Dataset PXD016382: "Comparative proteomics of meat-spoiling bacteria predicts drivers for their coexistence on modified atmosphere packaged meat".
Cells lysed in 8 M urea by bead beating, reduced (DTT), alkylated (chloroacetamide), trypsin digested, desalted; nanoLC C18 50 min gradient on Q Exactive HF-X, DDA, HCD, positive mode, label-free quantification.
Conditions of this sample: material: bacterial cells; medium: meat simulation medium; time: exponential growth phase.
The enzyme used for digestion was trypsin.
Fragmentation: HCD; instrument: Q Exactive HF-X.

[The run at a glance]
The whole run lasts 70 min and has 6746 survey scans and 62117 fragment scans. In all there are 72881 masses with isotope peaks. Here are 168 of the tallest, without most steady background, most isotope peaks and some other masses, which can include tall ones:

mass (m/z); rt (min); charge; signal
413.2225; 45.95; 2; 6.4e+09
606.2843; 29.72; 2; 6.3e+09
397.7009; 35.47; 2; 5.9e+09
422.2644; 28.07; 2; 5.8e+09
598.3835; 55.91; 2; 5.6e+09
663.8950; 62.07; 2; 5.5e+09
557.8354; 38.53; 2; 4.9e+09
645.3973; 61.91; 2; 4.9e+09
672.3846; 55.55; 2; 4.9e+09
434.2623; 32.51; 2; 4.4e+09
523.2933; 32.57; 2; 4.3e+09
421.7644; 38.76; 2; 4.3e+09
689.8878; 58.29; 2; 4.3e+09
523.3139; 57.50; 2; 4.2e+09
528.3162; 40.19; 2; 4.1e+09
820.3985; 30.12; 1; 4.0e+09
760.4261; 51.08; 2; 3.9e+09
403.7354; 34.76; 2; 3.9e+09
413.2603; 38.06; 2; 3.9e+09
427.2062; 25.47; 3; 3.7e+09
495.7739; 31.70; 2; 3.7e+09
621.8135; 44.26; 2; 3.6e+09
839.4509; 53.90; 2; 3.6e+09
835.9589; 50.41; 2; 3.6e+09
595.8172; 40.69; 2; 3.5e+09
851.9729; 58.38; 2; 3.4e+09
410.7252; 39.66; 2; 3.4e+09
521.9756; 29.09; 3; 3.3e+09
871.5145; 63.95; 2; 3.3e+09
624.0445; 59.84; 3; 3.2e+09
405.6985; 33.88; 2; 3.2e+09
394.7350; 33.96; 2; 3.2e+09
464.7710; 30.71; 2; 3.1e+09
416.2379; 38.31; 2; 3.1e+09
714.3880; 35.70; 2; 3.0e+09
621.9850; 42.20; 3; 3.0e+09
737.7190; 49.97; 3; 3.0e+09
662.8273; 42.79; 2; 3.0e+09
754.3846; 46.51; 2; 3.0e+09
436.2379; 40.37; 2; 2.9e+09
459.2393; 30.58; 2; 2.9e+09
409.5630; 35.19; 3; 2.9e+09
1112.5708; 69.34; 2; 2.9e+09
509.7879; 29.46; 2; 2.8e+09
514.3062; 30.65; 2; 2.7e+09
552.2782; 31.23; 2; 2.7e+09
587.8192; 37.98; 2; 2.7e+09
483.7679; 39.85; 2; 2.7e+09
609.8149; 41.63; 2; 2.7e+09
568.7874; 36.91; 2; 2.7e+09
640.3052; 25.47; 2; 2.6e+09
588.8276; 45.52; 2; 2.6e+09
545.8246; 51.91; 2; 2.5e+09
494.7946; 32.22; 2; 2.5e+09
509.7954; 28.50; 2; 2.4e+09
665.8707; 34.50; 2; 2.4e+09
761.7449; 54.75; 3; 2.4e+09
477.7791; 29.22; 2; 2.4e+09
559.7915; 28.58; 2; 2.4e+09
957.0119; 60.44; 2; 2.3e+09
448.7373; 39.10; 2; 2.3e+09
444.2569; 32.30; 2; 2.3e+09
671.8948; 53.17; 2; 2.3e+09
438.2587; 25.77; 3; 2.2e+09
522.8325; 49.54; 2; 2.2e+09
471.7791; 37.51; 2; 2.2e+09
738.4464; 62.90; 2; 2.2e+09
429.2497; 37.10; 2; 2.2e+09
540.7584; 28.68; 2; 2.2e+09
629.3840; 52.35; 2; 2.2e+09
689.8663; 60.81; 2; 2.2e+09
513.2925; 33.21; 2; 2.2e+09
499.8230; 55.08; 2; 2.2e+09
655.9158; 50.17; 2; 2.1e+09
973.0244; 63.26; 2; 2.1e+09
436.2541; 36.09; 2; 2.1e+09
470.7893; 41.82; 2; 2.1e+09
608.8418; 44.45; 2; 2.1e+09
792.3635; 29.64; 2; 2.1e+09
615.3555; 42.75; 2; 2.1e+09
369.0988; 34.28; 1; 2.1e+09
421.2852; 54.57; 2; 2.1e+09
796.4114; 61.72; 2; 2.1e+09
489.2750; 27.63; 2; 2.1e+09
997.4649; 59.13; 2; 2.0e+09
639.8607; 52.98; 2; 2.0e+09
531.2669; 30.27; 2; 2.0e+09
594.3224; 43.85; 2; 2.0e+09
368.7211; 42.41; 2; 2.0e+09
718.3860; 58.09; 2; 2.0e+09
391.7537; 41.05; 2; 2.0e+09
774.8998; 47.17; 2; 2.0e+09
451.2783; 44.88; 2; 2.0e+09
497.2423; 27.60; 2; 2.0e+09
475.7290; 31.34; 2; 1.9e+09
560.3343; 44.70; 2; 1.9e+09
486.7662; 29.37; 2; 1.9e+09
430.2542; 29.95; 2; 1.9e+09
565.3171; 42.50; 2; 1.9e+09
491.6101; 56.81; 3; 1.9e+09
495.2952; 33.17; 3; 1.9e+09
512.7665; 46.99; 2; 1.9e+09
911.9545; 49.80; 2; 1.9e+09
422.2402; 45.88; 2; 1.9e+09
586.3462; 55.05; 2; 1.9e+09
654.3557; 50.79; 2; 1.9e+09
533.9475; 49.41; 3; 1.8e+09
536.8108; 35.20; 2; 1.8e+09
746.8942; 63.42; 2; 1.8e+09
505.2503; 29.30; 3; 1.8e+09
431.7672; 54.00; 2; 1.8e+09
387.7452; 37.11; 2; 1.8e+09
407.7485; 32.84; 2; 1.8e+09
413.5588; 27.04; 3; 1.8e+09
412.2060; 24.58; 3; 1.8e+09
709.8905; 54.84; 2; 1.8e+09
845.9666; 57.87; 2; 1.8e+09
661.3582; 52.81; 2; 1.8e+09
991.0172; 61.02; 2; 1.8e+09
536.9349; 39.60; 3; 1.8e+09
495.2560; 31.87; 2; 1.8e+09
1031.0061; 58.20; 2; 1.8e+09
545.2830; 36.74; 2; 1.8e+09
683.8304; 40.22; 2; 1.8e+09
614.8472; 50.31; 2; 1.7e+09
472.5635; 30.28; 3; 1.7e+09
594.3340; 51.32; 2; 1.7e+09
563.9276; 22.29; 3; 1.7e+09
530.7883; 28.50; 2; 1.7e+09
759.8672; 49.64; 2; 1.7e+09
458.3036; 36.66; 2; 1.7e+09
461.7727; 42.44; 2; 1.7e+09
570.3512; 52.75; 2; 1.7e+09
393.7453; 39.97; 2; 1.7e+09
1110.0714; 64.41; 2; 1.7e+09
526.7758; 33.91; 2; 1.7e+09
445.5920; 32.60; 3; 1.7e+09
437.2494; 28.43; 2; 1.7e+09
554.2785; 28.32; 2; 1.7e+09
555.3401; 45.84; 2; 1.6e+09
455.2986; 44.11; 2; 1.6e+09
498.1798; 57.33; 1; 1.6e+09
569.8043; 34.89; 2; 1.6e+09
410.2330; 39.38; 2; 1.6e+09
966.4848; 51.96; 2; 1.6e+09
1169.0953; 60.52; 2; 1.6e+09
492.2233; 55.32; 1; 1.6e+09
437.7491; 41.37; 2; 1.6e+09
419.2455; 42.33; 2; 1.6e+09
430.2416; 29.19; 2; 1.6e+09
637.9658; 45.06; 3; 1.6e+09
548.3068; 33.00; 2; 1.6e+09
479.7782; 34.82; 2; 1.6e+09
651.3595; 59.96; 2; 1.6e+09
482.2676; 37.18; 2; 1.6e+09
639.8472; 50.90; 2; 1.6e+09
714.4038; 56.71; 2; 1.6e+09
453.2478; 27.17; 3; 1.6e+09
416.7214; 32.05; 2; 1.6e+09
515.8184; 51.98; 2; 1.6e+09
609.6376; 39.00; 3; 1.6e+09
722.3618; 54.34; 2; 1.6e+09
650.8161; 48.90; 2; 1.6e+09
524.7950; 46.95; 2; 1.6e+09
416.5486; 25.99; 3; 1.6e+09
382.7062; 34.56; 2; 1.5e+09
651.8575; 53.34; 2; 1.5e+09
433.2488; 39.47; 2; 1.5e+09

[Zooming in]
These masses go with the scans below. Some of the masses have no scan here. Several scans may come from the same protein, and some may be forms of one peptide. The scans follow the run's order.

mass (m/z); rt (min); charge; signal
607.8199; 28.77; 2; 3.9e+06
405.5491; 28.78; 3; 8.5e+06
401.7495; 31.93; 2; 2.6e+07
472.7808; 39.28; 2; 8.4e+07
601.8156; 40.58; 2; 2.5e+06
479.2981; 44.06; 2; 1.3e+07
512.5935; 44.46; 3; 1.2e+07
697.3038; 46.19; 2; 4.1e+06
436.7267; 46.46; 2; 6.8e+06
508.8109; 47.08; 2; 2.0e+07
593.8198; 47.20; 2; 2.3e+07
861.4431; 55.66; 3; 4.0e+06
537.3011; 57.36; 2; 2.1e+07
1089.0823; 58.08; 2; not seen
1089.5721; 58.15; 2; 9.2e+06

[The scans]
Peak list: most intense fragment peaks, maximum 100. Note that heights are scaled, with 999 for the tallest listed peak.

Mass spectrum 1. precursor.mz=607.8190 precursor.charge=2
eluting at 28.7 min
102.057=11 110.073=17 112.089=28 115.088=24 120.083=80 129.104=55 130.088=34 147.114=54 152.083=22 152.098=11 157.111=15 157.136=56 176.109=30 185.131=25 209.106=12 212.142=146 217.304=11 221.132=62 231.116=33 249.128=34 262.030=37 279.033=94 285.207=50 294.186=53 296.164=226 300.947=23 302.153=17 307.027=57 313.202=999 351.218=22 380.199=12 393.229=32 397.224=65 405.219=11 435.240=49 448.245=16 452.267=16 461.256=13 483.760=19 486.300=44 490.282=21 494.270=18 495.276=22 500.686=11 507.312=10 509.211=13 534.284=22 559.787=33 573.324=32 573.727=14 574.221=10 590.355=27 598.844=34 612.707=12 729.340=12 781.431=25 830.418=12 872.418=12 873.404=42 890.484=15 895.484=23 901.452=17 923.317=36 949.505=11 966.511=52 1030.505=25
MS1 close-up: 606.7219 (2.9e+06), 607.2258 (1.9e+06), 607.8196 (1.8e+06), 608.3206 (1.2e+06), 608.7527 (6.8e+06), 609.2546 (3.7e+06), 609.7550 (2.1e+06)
Labelled peaks:
147.114,y1 +K
486.300,y4 +PLE
781.431,y7 +GTH
448.245,y8++ +N
966.511,y9 +A
483.760,y9++
534.284,y10++ +T
249.128,b2 +FT
729.340,b7
129.104,y1-H2O
130.088,y1-NH3
231.116,b2-H2O
302.153,b3-H2O
221.132,a2
102.057,immonium E
110.073,immonium H
120.083,immonium F
Proposed peptide: FTANGTHPLEK
Confidence: 0.99
From: Aminoacetone oxidase family FAD-binding enzyme (CKN69_01425, A0A7Z8D1X7)

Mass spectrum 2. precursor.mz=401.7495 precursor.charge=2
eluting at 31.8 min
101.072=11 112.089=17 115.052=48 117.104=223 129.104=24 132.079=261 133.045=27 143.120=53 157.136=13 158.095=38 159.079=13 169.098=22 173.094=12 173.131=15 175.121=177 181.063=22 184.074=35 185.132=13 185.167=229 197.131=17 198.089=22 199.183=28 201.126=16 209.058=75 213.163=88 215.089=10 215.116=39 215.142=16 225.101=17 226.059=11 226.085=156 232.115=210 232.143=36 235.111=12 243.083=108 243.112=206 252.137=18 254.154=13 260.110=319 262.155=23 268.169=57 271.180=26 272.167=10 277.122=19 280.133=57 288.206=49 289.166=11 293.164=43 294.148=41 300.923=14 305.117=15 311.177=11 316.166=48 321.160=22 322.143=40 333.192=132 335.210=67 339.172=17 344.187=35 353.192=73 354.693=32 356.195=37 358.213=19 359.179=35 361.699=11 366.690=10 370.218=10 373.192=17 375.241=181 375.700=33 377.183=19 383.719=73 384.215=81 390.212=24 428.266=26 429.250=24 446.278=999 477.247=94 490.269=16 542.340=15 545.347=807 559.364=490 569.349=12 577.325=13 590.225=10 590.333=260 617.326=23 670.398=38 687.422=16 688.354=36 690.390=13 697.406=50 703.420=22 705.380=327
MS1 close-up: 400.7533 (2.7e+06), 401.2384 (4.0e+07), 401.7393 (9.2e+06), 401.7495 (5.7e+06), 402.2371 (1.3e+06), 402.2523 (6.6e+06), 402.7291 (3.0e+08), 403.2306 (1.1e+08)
Labelled peaks:
175.121,y1 +R
232.143,y2 +G
289.166,y3 +G
390.212,y4 +T
477.247,y5 +S
590.333,y6 +L
703.420,y7 +I
213.163,b2 +VI
158.095,y1-NH3
215.116,y2-NH3
373.192,y4-NH3
185.167,a2
112.089,immonium R-NH3
Proposed peptide: VILSTGGR
Confidence: 0.90
From: Aminoacetone oxidase family FAD-binding enzyme (CKN69_01425, A0A7Z8D1X7)
Likely also present: VC(+57.02)VITGR (2+), giving b2 260.110, y3 333.192, b3 359.179, y4 446.278, y5 545.347, y6 705.380

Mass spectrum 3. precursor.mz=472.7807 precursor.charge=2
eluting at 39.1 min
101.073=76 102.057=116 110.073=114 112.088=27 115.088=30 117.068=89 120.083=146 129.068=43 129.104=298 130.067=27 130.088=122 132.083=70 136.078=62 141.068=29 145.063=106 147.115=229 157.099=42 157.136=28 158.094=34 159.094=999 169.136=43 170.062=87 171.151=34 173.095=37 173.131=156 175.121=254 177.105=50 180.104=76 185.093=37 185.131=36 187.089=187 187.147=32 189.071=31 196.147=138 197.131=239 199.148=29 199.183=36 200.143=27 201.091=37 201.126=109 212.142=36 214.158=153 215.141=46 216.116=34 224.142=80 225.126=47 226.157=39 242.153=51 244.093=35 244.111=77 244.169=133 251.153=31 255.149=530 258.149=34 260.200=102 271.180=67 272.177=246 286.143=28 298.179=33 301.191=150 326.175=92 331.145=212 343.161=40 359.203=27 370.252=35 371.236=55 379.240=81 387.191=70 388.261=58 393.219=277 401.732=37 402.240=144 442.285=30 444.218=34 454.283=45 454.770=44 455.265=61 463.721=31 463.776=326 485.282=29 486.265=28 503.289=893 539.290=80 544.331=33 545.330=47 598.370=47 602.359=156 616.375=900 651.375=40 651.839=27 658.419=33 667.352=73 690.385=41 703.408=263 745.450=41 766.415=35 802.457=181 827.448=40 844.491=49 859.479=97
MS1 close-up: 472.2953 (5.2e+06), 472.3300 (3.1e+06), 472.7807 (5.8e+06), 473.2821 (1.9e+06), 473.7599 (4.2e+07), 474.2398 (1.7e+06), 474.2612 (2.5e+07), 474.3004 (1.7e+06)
Labelled peaks:
147.115,y1 +K
260.200,y2 +L
388.261,y3 +Q
503.289,y4 +D
602.359,y5 +V
703.408,y6 +T
242.153,b2 +QL
129.104,y1-H2O
130.088,y1-NH3
370.252,y3-H2O
371.236,y3-NH3
485.282,y4-H2O
486.265,y4-NH3
224.142,b2-H2O
225.126,b2-NH3
326.175,b3-NH3
539.290,b5-H2O
667.352,b6-H2O
101.073,a1
214.158,a2
463.776,p-H2O++
444.218,int. TVDQ
Proposed peptide: QLTVDQLK
Confidence: 0.99
From: Aminoacetone oxidase family FAD-binding enzyme (CKN69_01425, A0A7Z8D1X7)
Likely also present: SGWITTGPK (2+), giving b2 145.063, y2 244.169, y3 301.191, b3 331.145, y4 402.240, y6 616.375, y7 802.457, y8 859.479

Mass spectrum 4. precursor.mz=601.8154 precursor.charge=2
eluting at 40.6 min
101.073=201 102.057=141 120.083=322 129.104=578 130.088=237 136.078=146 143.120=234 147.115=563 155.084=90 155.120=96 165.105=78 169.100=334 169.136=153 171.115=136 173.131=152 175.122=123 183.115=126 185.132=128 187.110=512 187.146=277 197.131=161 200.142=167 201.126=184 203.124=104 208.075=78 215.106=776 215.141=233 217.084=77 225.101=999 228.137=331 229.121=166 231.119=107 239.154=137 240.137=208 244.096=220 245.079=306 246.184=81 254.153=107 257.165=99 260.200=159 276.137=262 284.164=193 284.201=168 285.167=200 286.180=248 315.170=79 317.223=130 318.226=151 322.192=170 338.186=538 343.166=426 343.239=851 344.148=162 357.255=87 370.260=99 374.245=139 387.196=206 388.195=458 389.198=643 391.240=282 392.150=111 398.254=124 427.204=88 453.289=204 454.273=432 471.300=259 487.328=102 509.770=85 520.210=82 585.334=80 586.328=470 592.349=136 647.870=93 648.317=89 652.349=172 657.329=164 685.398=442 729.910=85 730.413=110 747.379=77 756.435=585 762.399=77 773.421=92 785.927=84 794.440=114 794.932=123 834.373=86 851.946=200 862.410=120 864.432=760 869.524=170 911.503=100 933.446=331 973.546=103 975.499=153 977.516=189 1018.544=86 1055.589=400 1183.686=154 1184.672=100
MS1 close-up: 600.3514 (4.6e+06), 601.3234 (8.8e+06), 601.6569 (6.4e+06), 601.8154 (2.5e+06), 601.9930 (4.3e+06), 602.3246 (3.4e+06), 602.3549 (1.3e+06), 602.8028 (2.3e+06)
Labelled peaks:
147.115,y1 +K
260.200,y2 +L
357.255,y3 +P
747.379,y6 +ENM(+15.99)
862.410,y7 +D
975.499,y8 +L
228.137,b2 +LN
129.104,y1-H2O
130.088,y1-NH3
200.142,a2
102.057,immonium E
Proposed peptide: LNLDENM(+15.99)PLK
Confidence: 0.85
From: Aminoacetone oxidase family FAD-binding enzyme (CKN69_01425, A0A7Z8D1X7)
Likely also present: VDEFQKGEIAVDQPVK (3+), giving b2 215.106, y2 246.184, y3 343.239, b3 344.148, y4 471.300, y5 586.328, y6 685.398, y7 756.435, y8 869.524, b8 933.446, y10 1055.589, y11 1183.686

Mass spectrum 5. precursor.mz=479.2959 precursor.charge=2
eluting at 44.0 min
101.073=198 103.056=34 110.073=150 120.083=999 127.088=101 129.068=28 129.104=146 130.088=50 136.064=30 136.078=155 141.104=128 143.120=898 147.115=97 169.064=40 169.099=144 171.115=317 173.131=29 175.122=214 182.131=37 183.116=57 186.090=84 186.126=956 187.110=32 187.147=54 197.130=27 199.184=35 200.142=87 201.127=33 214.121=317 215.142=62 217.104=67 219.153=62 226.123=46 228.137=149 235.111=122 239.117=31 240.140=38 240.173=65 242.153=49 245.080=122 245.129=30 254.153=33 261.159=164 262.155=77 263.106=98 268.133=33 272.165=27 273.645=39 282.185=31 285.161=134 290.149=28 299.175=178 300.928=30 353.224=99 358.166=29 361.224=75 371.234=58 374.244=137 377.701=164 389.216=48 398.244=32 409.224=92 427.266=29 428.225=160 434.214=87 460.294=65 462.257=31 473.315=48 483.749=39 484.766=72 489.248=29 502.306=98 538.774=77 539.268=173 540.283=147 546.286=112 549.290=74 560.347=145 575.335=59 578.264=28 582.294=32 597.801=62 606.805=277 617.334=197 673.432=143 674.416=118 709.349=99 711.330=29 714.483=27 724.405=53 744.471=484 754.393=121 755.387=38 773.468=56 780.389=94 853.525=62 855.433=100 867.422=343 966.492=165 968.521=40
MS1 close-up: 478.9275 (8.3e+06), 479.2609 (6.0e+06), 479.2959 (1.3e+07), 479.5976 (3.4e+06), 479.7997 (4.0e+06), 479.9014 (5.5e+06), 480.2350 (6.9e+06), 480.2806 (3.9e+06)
Labelled peaks:
147.115,y1 +K
261.159,y2 +N
374.244,y3 +L
473.315,y4 +V
560.347,y5 +S
673.432,y6 +L
744.471,y7 +A
214.121,b2 +NV
285.161,b3 +A
398.244,b4 +L
129.104,y1-H2O
130.088,y1-NH3
272.165,y5-NH3++
268.133,b3-NH3
186.126,a2
371.234,int. VALS
Proposed peptide: NVALSVLNK
Confidence: 0.99
From: Aminoacetone oxidase family FAD-binding enzyme (CKN69_01425, A0A7Z8D1X7)
Likely also present: AVGLQVSAYHFSR (3+), giving b2 171.115, y1 175.122, b3 228.137, y2 262.155, y3 409.224, y4 546.286, y5 709.349, y6 780.389, y7 867.422, y8 966.492

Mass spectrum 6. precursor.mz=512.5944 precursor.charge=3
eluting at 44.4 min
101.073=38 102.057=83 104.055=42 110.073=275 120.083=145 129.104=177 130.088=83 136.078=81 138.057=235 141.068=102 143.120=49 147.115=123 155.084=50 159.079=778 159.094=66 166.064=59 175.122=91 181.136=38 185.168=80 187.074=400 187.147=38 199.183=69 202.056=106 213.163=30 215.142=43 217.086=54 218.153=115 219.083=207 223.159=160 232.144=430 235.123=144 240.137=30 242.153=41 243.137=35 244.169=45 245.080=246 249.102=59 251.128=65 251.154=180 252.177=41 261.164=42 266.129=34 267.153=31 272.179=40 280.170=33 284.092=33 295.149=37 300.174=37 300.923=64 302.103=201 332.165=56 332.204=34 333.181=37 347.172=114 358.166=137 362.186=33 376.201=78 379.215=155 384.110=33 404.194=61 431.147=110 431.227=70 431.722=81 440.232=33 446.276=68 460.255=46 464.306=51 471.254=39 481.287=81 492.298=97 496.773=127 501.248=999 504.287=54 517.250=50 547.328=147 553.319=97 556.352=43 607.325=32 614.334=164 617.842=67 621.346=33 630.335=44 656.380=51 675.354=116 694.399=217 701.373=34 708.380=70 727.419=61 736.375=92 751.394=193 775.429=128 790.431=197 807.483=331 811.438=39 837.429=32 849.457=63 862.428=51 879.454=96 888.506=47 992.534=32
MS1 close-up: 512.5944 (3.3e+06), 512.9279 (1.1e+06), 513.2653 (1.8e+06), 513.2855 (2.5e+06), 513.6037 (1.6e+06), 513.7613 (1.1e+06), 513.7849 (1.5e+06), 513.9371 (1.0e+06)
Labelled peaks:
175.122,y1 +R
232.144,y2 +G
347.172,y3 +N(+0.98)
404.194,y4 +G
501.248,y5 +P
251.128,y5++
614.334,y6 +I
751.394,y7 +H
376.201,y7++
879.454,y8 +Q
440.232,y8++
992.534,y9 +I
496.773,y9++
553.319,y10++ +I
617.842,y11++ +E
675.354,y12++ +D
187.074,b2 +DA
302.103,b3 +D
431.147,b4 +E
862.428,y8-NH3
431.722,y8-NH3++
284.092,b3-H2O
159.079,a2
155.084,int. PG
215.142,int. EI-CO
217.086,int. DE-CO
223.159,int. HI-CO
242.153,int. IQ
243.137,int. EI
245.080,int. DE
251.154,int. HI
266.129,int. QH
358.166,int. DEI
379.215,int. IQH
471.254,int. DEII
492.298,int. IIQH
101.073,immonium Q
102.057,immonium E
110.073,immonium H
Proposed peptide: DADEIIQHIPGN(+0.98)GR
Confidence: 0.99
From: Aminoacetone oxidase family FAD-binding enzyme (CKN69_01425, A0A7Z8D1X7)

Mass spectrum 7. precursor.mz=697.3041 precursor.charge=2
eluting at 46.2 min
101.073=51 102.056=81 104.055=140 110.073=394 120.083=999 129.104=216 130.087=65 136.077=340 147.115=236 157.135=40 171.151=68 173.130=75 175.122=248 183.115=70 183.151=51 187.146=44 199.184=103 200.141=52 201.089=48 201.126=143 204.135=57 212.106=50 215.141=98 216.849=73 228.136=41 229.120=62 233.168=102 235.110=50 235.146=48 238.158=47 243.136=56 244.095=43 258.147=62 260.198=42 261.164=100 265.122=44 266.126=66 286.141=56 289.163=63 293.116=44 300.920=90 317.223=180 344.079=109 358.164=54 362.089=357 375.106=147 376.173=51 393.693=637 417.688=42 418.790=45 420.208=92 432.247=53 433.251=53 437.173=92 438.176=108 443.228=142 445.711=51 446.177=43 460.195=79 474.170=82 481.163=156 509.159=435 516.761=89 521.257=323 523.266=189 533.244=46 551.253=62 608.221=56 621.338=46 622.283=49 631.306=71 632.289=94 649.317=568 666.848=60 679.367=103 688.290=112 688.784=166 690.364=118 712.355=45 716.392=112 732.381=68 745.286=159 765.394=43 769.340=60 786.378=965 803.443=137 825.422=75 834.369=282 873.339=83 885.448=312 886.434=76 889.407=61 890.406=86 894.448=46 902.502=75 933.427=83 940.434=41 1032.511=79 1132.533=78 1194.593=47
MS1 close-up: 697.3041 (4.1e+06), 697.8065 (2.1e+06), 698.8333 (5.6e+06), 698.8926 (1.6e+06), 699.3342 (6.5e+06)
Labelled peaks:
175.122,y1 +R
289.163,y2 +N
420.208,y3 +M
521.257,y4 +T
649.317,y5 +Q
786.378,y6 +H
393.693,y6++
885.448,y7 +V
443.228,y7++
1032.511,y8 +F
516.761,y8++
362.089,b3 +C(+39.99)SM
509.159,b4 +F
745.286,b6 +VH
631.306,y5-H2O
632.289,y5-NH3
344.079,b3-H2O
481.163,a4
688.784,p-NH3++
266.126,int. HQ
101.073,immonium Q
104.055,immonium M
110.073,immonium H
120.083,immonium F
Proposed peptide: C(+39.99)SMFVHQTMNR
Confidence: 0.70
From: Aminoacetone oxidase family FAD-binding enzyme (CKN69_01425, A0A7Z8D1X7), if the peptide is right

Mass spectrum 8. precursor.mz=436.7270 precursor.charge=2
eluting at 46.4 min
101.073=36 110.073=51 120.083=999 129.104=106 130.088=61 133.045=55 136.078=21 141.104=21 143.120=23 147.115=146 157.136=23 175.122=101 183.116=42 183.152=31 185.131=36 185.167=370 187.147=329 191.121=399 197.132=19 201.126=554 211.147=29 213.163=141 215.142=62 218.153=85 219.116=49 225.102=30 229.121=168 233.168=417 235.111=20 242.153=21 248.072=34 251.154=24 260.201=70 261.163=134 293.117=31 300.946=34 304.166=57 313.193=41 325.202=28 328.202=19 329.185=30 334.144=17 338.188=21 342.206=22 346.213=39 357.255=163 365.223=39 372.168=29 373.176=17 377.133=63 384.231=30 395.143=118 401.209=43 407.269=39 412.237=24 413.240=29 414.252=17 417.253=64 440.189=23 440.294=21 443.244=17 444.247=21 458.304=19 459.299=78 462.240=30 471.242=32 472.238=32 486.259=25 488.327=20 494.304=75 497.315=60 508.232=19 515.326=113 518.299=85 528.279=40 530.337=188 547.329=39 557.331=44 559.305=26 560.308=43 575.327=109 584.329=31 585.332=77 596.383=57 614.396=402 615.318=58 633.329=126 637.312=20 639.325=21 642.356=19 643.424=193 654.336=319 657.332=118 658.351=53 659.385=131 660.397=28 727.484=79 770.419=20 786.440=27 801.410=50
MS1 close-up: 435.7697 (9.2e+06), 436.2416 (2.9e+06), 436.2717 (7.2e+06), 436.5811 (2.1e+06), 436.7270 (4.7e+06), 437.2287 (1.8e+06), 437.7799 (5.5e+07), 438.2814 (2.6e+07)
Labelled peaks:
147.115,y1 +K
260.201,y2 +L
407.269,y3 +F
494.304,y4 +S
654.336,y5 +C(+57.02)
801.410,y6 +F
401.209,y6++
219.116,b2 +AF
129.104,y1-H2O
130.088,y1-NH3
637.312,y5-NH3
191.121,a2
377.133,int. FC(+57.02)S-H2O
395.143,int. FC(+57.02)S
508.232,int. C(+57.02)SFL
120.083,immonium F
133.045,immonium C(cam)
Proposed peptide: AFC(+57.02)SFLK
Confidence: 0.99
From: Aminoacetone oxidase family FAD-binding enzyme (CKN69_01425, A0A7Z8D1X7)
Likely also present: DLLALQAK (2+), giving y2 218.153, b2 229.121, b3 342.206, y3 346.213, y4 459.299, y5 530.337, y6 643.424

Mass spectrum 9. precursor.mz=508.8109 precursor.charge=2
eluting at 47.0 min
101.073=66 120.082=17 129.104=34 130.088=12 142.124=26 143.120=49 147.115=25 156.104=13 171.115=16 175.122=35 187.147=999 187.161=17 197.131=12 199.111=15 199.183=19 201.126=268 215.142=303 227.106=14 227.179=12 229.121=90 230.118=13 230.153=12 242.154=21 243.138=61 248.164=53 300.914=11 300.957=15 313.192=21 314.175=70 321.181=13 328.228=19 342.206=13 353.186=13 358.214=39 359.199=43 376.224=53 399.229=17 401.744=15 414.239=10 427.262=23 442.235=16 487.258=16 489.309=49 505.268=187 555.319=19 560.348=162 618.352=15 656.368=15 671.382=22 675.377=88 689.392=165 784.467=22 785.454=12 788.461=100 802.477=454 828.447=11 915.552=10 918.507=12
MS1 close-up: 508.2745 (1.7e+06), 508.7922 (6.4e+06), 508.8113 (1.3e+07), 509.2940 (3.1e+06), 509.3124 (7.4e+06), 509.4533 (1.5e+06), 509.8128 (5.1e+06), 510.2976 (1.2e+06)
Labelled peaks:
147.115,y1 +K
248.164,y2 +T
376.224,y3 +Q
489.309,y4 +L
560.348,y5 +A
689.392,y6 +E
802.477,y7 +L
401.744,y7++
215.142,b2 +TI
328.228,b3 +L
129.104,y1-H2O
130.088,y1-NH3
230.153,y2-H2O
358.214,y3-H2O
359.199,y3-NH3
671.382,y6-H2O
784.467,y7-H2O
785.454,y7-NH3
197.131,b2-H2O
187.147,a2
199.183,int. IL-CO
227.179,int. IL
230.118,int. QT
242.154,int. LQ
243.138,int. LE
313.192,int. ALQ
314.175,int. LEA
414.239,int. ALQT
427.262,int. ILEA
442.235,int. EALQ
101.073,immonium Q
Proposed peptide: TILEALQTK
Confidence: 0.99
From: Aminoacetone oxidase family FAD-binding enzyme (CKN69_01425, A0A7Z8D1X7)
Likely also present: DILGIPSSSK (2+), giving b2 229.121, y3 321.181, b3 342.206, b4 399.229, y5 505.268, y6 618.352, y7 675.377, y8 788.461

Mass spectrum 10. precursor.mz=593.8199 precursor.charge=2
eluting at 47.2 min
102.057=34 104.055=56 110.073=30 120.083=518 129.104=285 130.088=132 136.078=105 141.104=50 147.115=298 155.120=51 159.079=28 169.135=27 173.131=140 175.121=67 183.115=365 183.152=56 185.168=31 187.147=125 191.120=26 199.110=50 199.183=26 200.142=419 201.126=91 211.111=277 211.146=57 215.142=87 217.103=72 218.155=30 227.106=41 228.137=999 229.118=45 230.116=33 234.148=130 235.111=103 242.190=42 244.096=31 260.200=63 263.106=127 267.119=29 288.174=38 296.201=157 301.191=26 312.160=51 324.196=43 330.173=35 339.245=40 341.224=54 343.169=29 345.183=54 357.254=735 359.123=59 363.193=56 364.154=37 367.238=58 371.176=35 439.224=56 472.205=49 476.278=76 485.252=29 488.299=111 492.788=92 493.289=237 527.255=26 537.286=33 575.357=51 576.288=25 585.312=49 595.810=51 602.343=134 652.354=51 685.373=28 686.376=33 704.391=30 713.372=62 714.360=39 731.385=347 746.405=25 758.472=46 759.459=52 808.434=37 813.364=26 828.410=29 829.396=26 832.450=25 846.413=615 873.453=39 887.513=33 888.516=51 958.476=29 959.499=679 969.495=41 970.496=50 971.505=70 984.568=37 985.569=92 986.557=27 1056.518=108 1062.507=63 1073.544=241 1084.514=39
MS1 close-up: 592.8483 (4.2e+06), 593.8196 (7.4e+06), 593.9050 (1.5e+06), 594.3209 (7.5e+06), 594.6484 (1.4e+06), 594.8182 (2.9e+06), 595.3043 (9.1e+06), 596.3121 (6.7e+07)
Compared with scan 4, the neutral mass is about 15.99 Da lighter. Recurring here: scan 4's b2, y1, y2 and y3. Moved by the same mass: that scan's y6 to 731.385, y7 to 846.413, y8 to 959.499.
Labelled peaks:
147.115,y1 +K
260.200,y2 +L
357.254,y3 +P
488.299,y4 +M
602.343,y5 +N
731.385,y6 +E
846.413,y7 +D
959.499,y8 +L
1073.544,y9 +N
228.137,b2 +LN
341.224,b3 +L
129.104,y1-H2O
130.088,y1-NH3
242.190,y2-H2O
339.245,y3-H2O
585.312,y5-NH3
713.372,y6-H2O
714.360,y6-NH3
828.410,y7-H2O
1056.518,y9-NH3
211.111,b2-NH3
324.196,b3-NH3
439.224,b4-NH3
200.142,a2
183.152,int. PL-CO
211.146,int. PL
244.096,int. EN
343.169,int. NLD
359.123,int. DEN
102.057,immonium E
104.055,immonium M
Proposed peptide: LNLDENMPLK
Confidence: 0.99
From: Aminoacetone oxidase family FAD-binding enzyme (CKN69_01425, A0A7Z8D1X7)

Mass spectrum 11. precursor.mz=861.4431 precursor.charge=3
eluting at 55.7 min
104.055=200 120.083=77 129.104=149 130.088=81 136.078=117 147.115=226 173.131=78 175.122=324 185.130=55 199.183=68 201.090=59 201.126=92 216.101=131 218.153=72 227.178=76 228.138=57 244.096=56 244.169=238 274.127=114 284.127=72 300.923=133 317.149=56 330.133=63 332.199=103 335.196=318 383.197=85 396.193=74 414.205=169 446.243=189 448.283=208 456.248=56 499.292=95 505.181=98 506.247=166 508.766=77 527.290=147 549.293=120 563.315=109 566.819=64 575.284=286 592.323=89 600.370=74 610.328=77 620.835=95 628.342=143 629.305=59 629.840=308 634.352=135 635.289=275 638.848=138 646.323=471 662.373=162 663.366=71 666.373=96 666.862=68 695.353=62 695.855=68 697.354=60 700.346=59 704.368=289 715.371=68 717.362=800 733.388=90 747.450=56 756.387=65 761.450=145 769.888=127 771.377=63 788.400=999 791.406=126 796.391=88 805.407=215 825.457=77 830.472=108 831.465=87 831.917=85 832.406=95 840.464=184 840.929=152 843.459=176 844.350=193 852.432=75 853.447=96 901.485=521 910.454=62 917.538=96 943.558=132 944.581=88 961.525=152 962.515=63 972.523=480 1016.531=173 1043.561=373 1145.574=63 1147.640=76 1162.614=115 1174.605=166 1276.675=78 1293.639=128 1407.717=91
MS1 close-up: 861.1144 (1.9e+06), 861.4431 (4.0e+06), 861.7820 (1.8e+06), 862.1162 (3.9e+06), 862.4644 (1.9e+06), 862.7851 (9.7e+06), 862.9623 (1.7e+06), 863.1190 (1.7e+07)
Labelled peaks:
147.115,y1 +K
218.153,y2 +A
332.199,y3 +N
446.243,y4 +N
575.284,y5 +E
646.323,y6 +A
717.362,y7 +A
788.400,y8 +A
901.485,y9 +I
972.523,y10 +A
1043.561,y11 +A
1174.605,y12 +M
216.101,b2 +TN
549.293,b5 +PHV
662.373,b6 +I
761.450,b7 +V
917.538,b9 +VG
566.819,b12++ +GGT
610.328,b13++ +S
1276.675,b14 +G
638.848,b14++
1407.717,b15 +M
704.368,b15++
769.888,b16++ +M
805.407,b17++ +A
840.929,b18++ +A
129.104,y1-H2O
130.088,y1-NH3
201.126,y2-NH3
629.305,y6-NH3
771.377,y8-NH3
629.840,b14-H2O++
695.353,b15-H2O++
695.855,b15-NH3++
796.391,b17-H2O++
831.917,b18-H2O++
832.406,b18-NH3++
185.130,int. AI
201.090,int. AE
244.096,int. EN
274.127,int. MAA
104.055,immonium M
Proposed peptide: TNPHVIVVGGGTSGMMAAIAAAENNAK as its M+1 isotope
Confidence: 0.99
From: Aminoacetone oxidase family FAD-binding enzyme (CKN69_01425, A0A7Z8D1X7)

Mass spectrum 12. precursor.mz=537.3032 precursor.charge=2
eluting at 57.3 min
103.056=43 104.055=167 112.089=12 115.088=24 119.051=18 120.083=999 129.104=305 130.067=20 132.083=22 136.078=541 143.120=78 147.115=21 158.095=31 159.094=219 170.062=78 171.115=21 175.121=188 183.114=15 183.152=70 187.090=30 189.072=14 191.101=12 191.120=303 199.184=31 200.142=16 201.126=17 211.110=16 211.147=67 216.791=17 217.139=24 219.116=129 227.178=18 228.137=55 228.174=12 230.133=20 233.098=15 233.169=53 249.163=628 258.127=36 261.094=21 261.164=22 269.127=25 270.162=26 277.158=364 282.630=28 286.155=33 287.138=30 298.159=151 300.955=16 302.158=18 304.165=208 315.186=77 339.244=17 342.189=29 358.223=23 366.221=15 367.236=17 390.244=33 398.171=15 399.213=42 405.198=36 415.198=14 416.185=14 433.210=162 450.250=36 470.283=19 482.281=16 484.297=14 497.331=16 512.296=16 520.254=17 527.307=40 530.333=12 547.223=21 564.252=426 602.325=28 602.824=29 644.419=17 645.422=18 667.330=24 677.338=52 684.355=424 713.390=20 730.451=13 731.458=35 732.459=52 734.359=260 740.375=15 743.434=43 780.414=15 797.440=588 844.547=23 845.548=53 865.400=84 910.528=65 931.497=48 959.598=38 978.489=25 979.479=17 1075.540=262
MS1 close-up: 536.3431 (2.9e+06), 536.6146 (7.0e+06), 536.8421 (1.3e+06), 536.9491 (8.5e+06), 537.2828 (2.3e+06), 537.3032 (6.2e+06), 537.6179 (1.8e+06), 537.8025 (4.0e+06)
Labelled peaks:
175.121,y1 +R
450.250,y3 +FQ
684.355,y5 +FS
797.440,y6 +L
910.528,y7 +L
277.158,b2 +YL
390.244,b3 +L
158.095,y1-NH3
286.155,y2-NH3
520.254,y4-NH3
667.330,y5-NH3
780.414,y6-NH3
249.163,a2
199.184,int. LL-CO
227.178,int. LL
233.169,int. LF-CO
261.164,int. LF
112.089,immonium R-NH3
120.083,immonium F
136.078,immonium Y
Proposed peptide: YLLFSFQR
Confidence: 0.90
From: Aminoacetone oxidase family FAD-binding enzyme (CKN69_01425, A0A7Z8D1X7)
Likely also present: FAWKPLMGIMEER (3+), giving b2 219.116, y2 304.165, b3 405.198, y3 433.210, y4 564.252, y5 677.338, y6 734.359, b6 743.434, y7 865.400, b8 931.497, y8 978.489, y9 1075.540

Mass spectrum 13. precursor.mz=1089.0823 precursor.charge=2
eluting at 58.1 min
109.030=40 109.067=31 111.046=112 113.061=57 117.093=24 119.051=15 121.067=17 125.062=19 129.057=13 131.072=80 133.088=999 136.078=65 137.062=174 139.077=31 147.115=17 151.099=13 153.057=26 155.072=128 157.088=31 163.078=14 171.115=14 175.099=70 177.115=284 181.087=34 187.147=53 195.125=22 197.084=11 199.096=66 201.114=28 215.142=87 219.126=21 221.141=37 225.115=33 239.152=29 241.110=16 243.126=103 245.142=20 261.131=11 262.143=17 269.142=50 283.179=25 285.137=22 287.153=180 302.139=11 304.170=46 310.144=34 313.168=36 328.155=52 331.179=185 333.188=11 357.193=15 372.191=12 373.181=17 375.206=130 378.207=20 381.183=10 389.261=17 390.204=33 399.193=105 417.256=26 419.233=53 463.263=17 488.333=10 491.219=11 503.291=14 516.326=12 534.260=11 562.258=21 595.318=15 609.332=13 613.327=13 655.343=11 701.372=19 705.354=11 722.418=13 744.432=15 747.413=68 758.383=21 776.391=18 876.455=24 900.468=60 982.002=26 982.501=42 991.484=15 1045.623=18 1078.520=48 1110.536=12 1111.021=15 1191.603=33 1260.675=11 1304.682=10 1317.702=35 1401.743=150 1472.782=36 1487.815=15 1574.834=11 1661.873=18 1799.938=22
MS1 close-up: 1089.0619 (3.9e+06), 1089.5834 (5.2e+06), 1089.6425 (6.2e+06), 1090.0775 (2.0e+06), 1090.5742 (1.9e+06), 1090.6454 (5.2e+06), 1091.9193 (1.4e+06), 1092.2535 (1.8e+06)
Labelled peaks:
147.115,y1 +K
262.143,y2 +D
390.204,y3 +Q
503.291,y4 +I
747.413,y6 +PF
876.455,y7 +E
991.484,y8 +D
1078.520,y9 +S
1191.603,y10 +L
1304.682,y11 +I
1401.743,y12 +P
701.372,y12++
1472.782,y13 +A
1799.938,y16 +PTE
900.468,y16++
982.002,y17++ +Y
215.142,b2 +TL
378.207,b3 +Y
705.354,b6 +PTE
776.391,b7 +A
372.191,y3-H2O
758.383,b7-H2O
187.147,a2
136.078,immonium Y
982.501,y17++ 13C
Proposed peptide: TLYPTEAPILSDEPFIQDK
Confidence: 0.90
From: a variant or close relative of Aminoacetone oxidase family FAD-binding enzyme (CKN69_01425, A0A7Z8D1X7)

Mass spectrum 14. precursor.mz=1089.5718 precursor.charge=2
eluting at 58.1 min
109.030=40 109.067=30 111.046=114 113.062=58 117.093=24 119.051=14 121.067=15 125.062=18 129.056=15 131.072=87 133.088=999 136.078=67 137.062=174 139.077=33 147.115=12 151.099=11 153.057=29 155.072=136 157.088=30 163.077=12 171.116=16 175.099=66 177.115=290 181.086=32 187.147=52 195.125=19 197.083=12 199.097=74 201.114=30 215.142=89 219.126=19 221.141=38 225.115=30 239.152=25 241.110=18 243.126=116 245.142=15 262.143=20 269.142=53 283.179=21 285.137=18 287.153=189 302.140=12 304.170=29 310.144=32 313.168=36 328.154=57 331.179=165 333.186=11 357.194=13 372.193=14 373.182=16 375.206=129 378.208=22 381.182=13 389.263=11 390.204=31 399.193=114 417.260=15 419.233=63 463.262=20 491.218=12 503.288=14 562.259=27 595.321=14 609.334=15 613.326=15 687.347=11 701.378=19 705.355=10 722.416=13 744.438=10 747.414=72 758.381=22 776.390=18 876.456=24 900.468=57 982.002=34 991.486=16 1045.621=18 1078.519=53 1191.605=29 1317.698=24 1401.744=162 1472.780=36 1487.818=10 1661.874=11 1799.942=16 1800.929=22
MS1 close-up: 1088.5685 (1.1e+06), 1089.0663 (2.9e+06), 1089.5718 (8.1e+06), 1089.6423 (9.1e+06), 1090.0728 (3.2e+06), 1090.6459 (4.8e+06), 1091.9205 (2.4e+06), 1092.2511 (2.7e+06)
Labelled peaks:
147.115,y1 +K
262.143,y2 +D
390.204,y3 +Q
503.288,y4 +I
747.414,y6 +PF
876.456,y7 +E
991.486,y8 +D
1078.519,y9 +S
1191.605,y10 +L
1401.744,y12 +PI
701.378,y12++
1472.780,y13 +A
1799.942,y16 +PTE
900.468,y16++
982.002,y17++ +Y
215.142,b2 +TL
378.208,b3 +Y
705.355,b6 +PTE
776.390,b7 +A
372.193,y3-H2O
687.347,b6-H2O
758.381,b7-H2O
187.147,a2
136.078,immonium Y
Proposed peptide: TLYPTEAPILSDEPFIQDK as its M+1 isotope
Confidence: 0.99
From: a variant or close relative of Aminoacetone oxidase family FAD-binding enzyme (CKN69_01425, A0A7Z8D1X7)

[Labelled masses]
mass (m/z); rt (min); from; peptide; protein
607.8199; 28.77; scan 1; FTANGTHPLEK; Aminoacetone oxidase family FAD-binding enzyme (A0A7Z8D1X7)
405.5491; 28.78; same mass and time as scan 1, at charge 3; FTANGTHPLEK; Aminoacetone oxidase family FAD-binding enzyme (A0A7Z8D1X7)
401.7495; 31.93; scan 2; VILSTGGR; Aminoacetone oxidase family FAD-binding enzyme (A0A7Z8D1X7)
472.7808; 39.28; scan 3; QLTVDQLK; Aminoacetone oxidase family FAD-binding enzyme (A0A7Z8D1X7)
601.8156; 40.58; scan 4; LNLDENM(+15.99)PLK; Aminoacetone oxidase family FAD-binding enzyme (A0A7Z8D1X7)
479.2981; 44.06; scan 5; NVALSVLNK; Aminoacetone oxidase family FAD-binding enzyme (A0A7Z8D1X7)
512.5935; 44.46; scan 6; DADEIIQHIPGN(+0.98)GR; Aminoacetone oxidase family FAD-binding enzyme (A0A7Z8D1X7)
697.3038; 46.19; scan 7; C(+39.99)SMFVHQTMNR (uncertain); Aminoacetone oxidase family FAD-binding enzyme (A0A7Z8D1X7), if the peptide is right
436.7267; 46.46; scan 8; AFC(+57.02)SFLK; Aminoacetone oxidase family FAD-binding enzyme (A0A7Z8D1X7)
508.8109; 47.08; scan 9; TILEALQTK; Aminoacetone oxidase family FAD-binding enzyme (A0A7Z8D1X7)
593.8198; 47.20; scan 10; LNLDENMPLK; Aminoacetone oxidase family FAD-binding enzyme (A0A7Z8D1X7)
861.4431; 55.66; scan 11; TNPHVIVVGGGTSGMMAAIAAAENNAK as its M+1 isotope; Aminoacetone oxidase family FAD-binding enzyme (A0A7Z8D1X7)
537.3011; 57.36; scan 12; YLLFSFQR; Aminoacetone oxidase family FAD-binding enzyme (A0A7Z8D1X7)
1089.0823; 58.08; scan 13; TLYPTEAPILSDEPFIQDK; a variant or close relative of Aminoacetone oxidase family FAD-binding enzyme (A0A7Z8D1X7)
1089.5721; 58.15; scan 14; TLYPTEAPILSDEPFIQDK as its M+1 isotope; a variant or close relative of Aminoacetone oxidase family FAD-binding enzyme (A0A7Z8D1X7)

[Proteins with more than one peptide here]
- Scans 1, 2, 3, 4, 5, 6, 8, 9, 10, 11, 12, 13 and 14: 11 peptides of Aminoacetone oxidase family FAD-binding enzyme (CKN69_01425, A0A7Z8D1X7) or of its close relatives. Scan 7 may belong here too.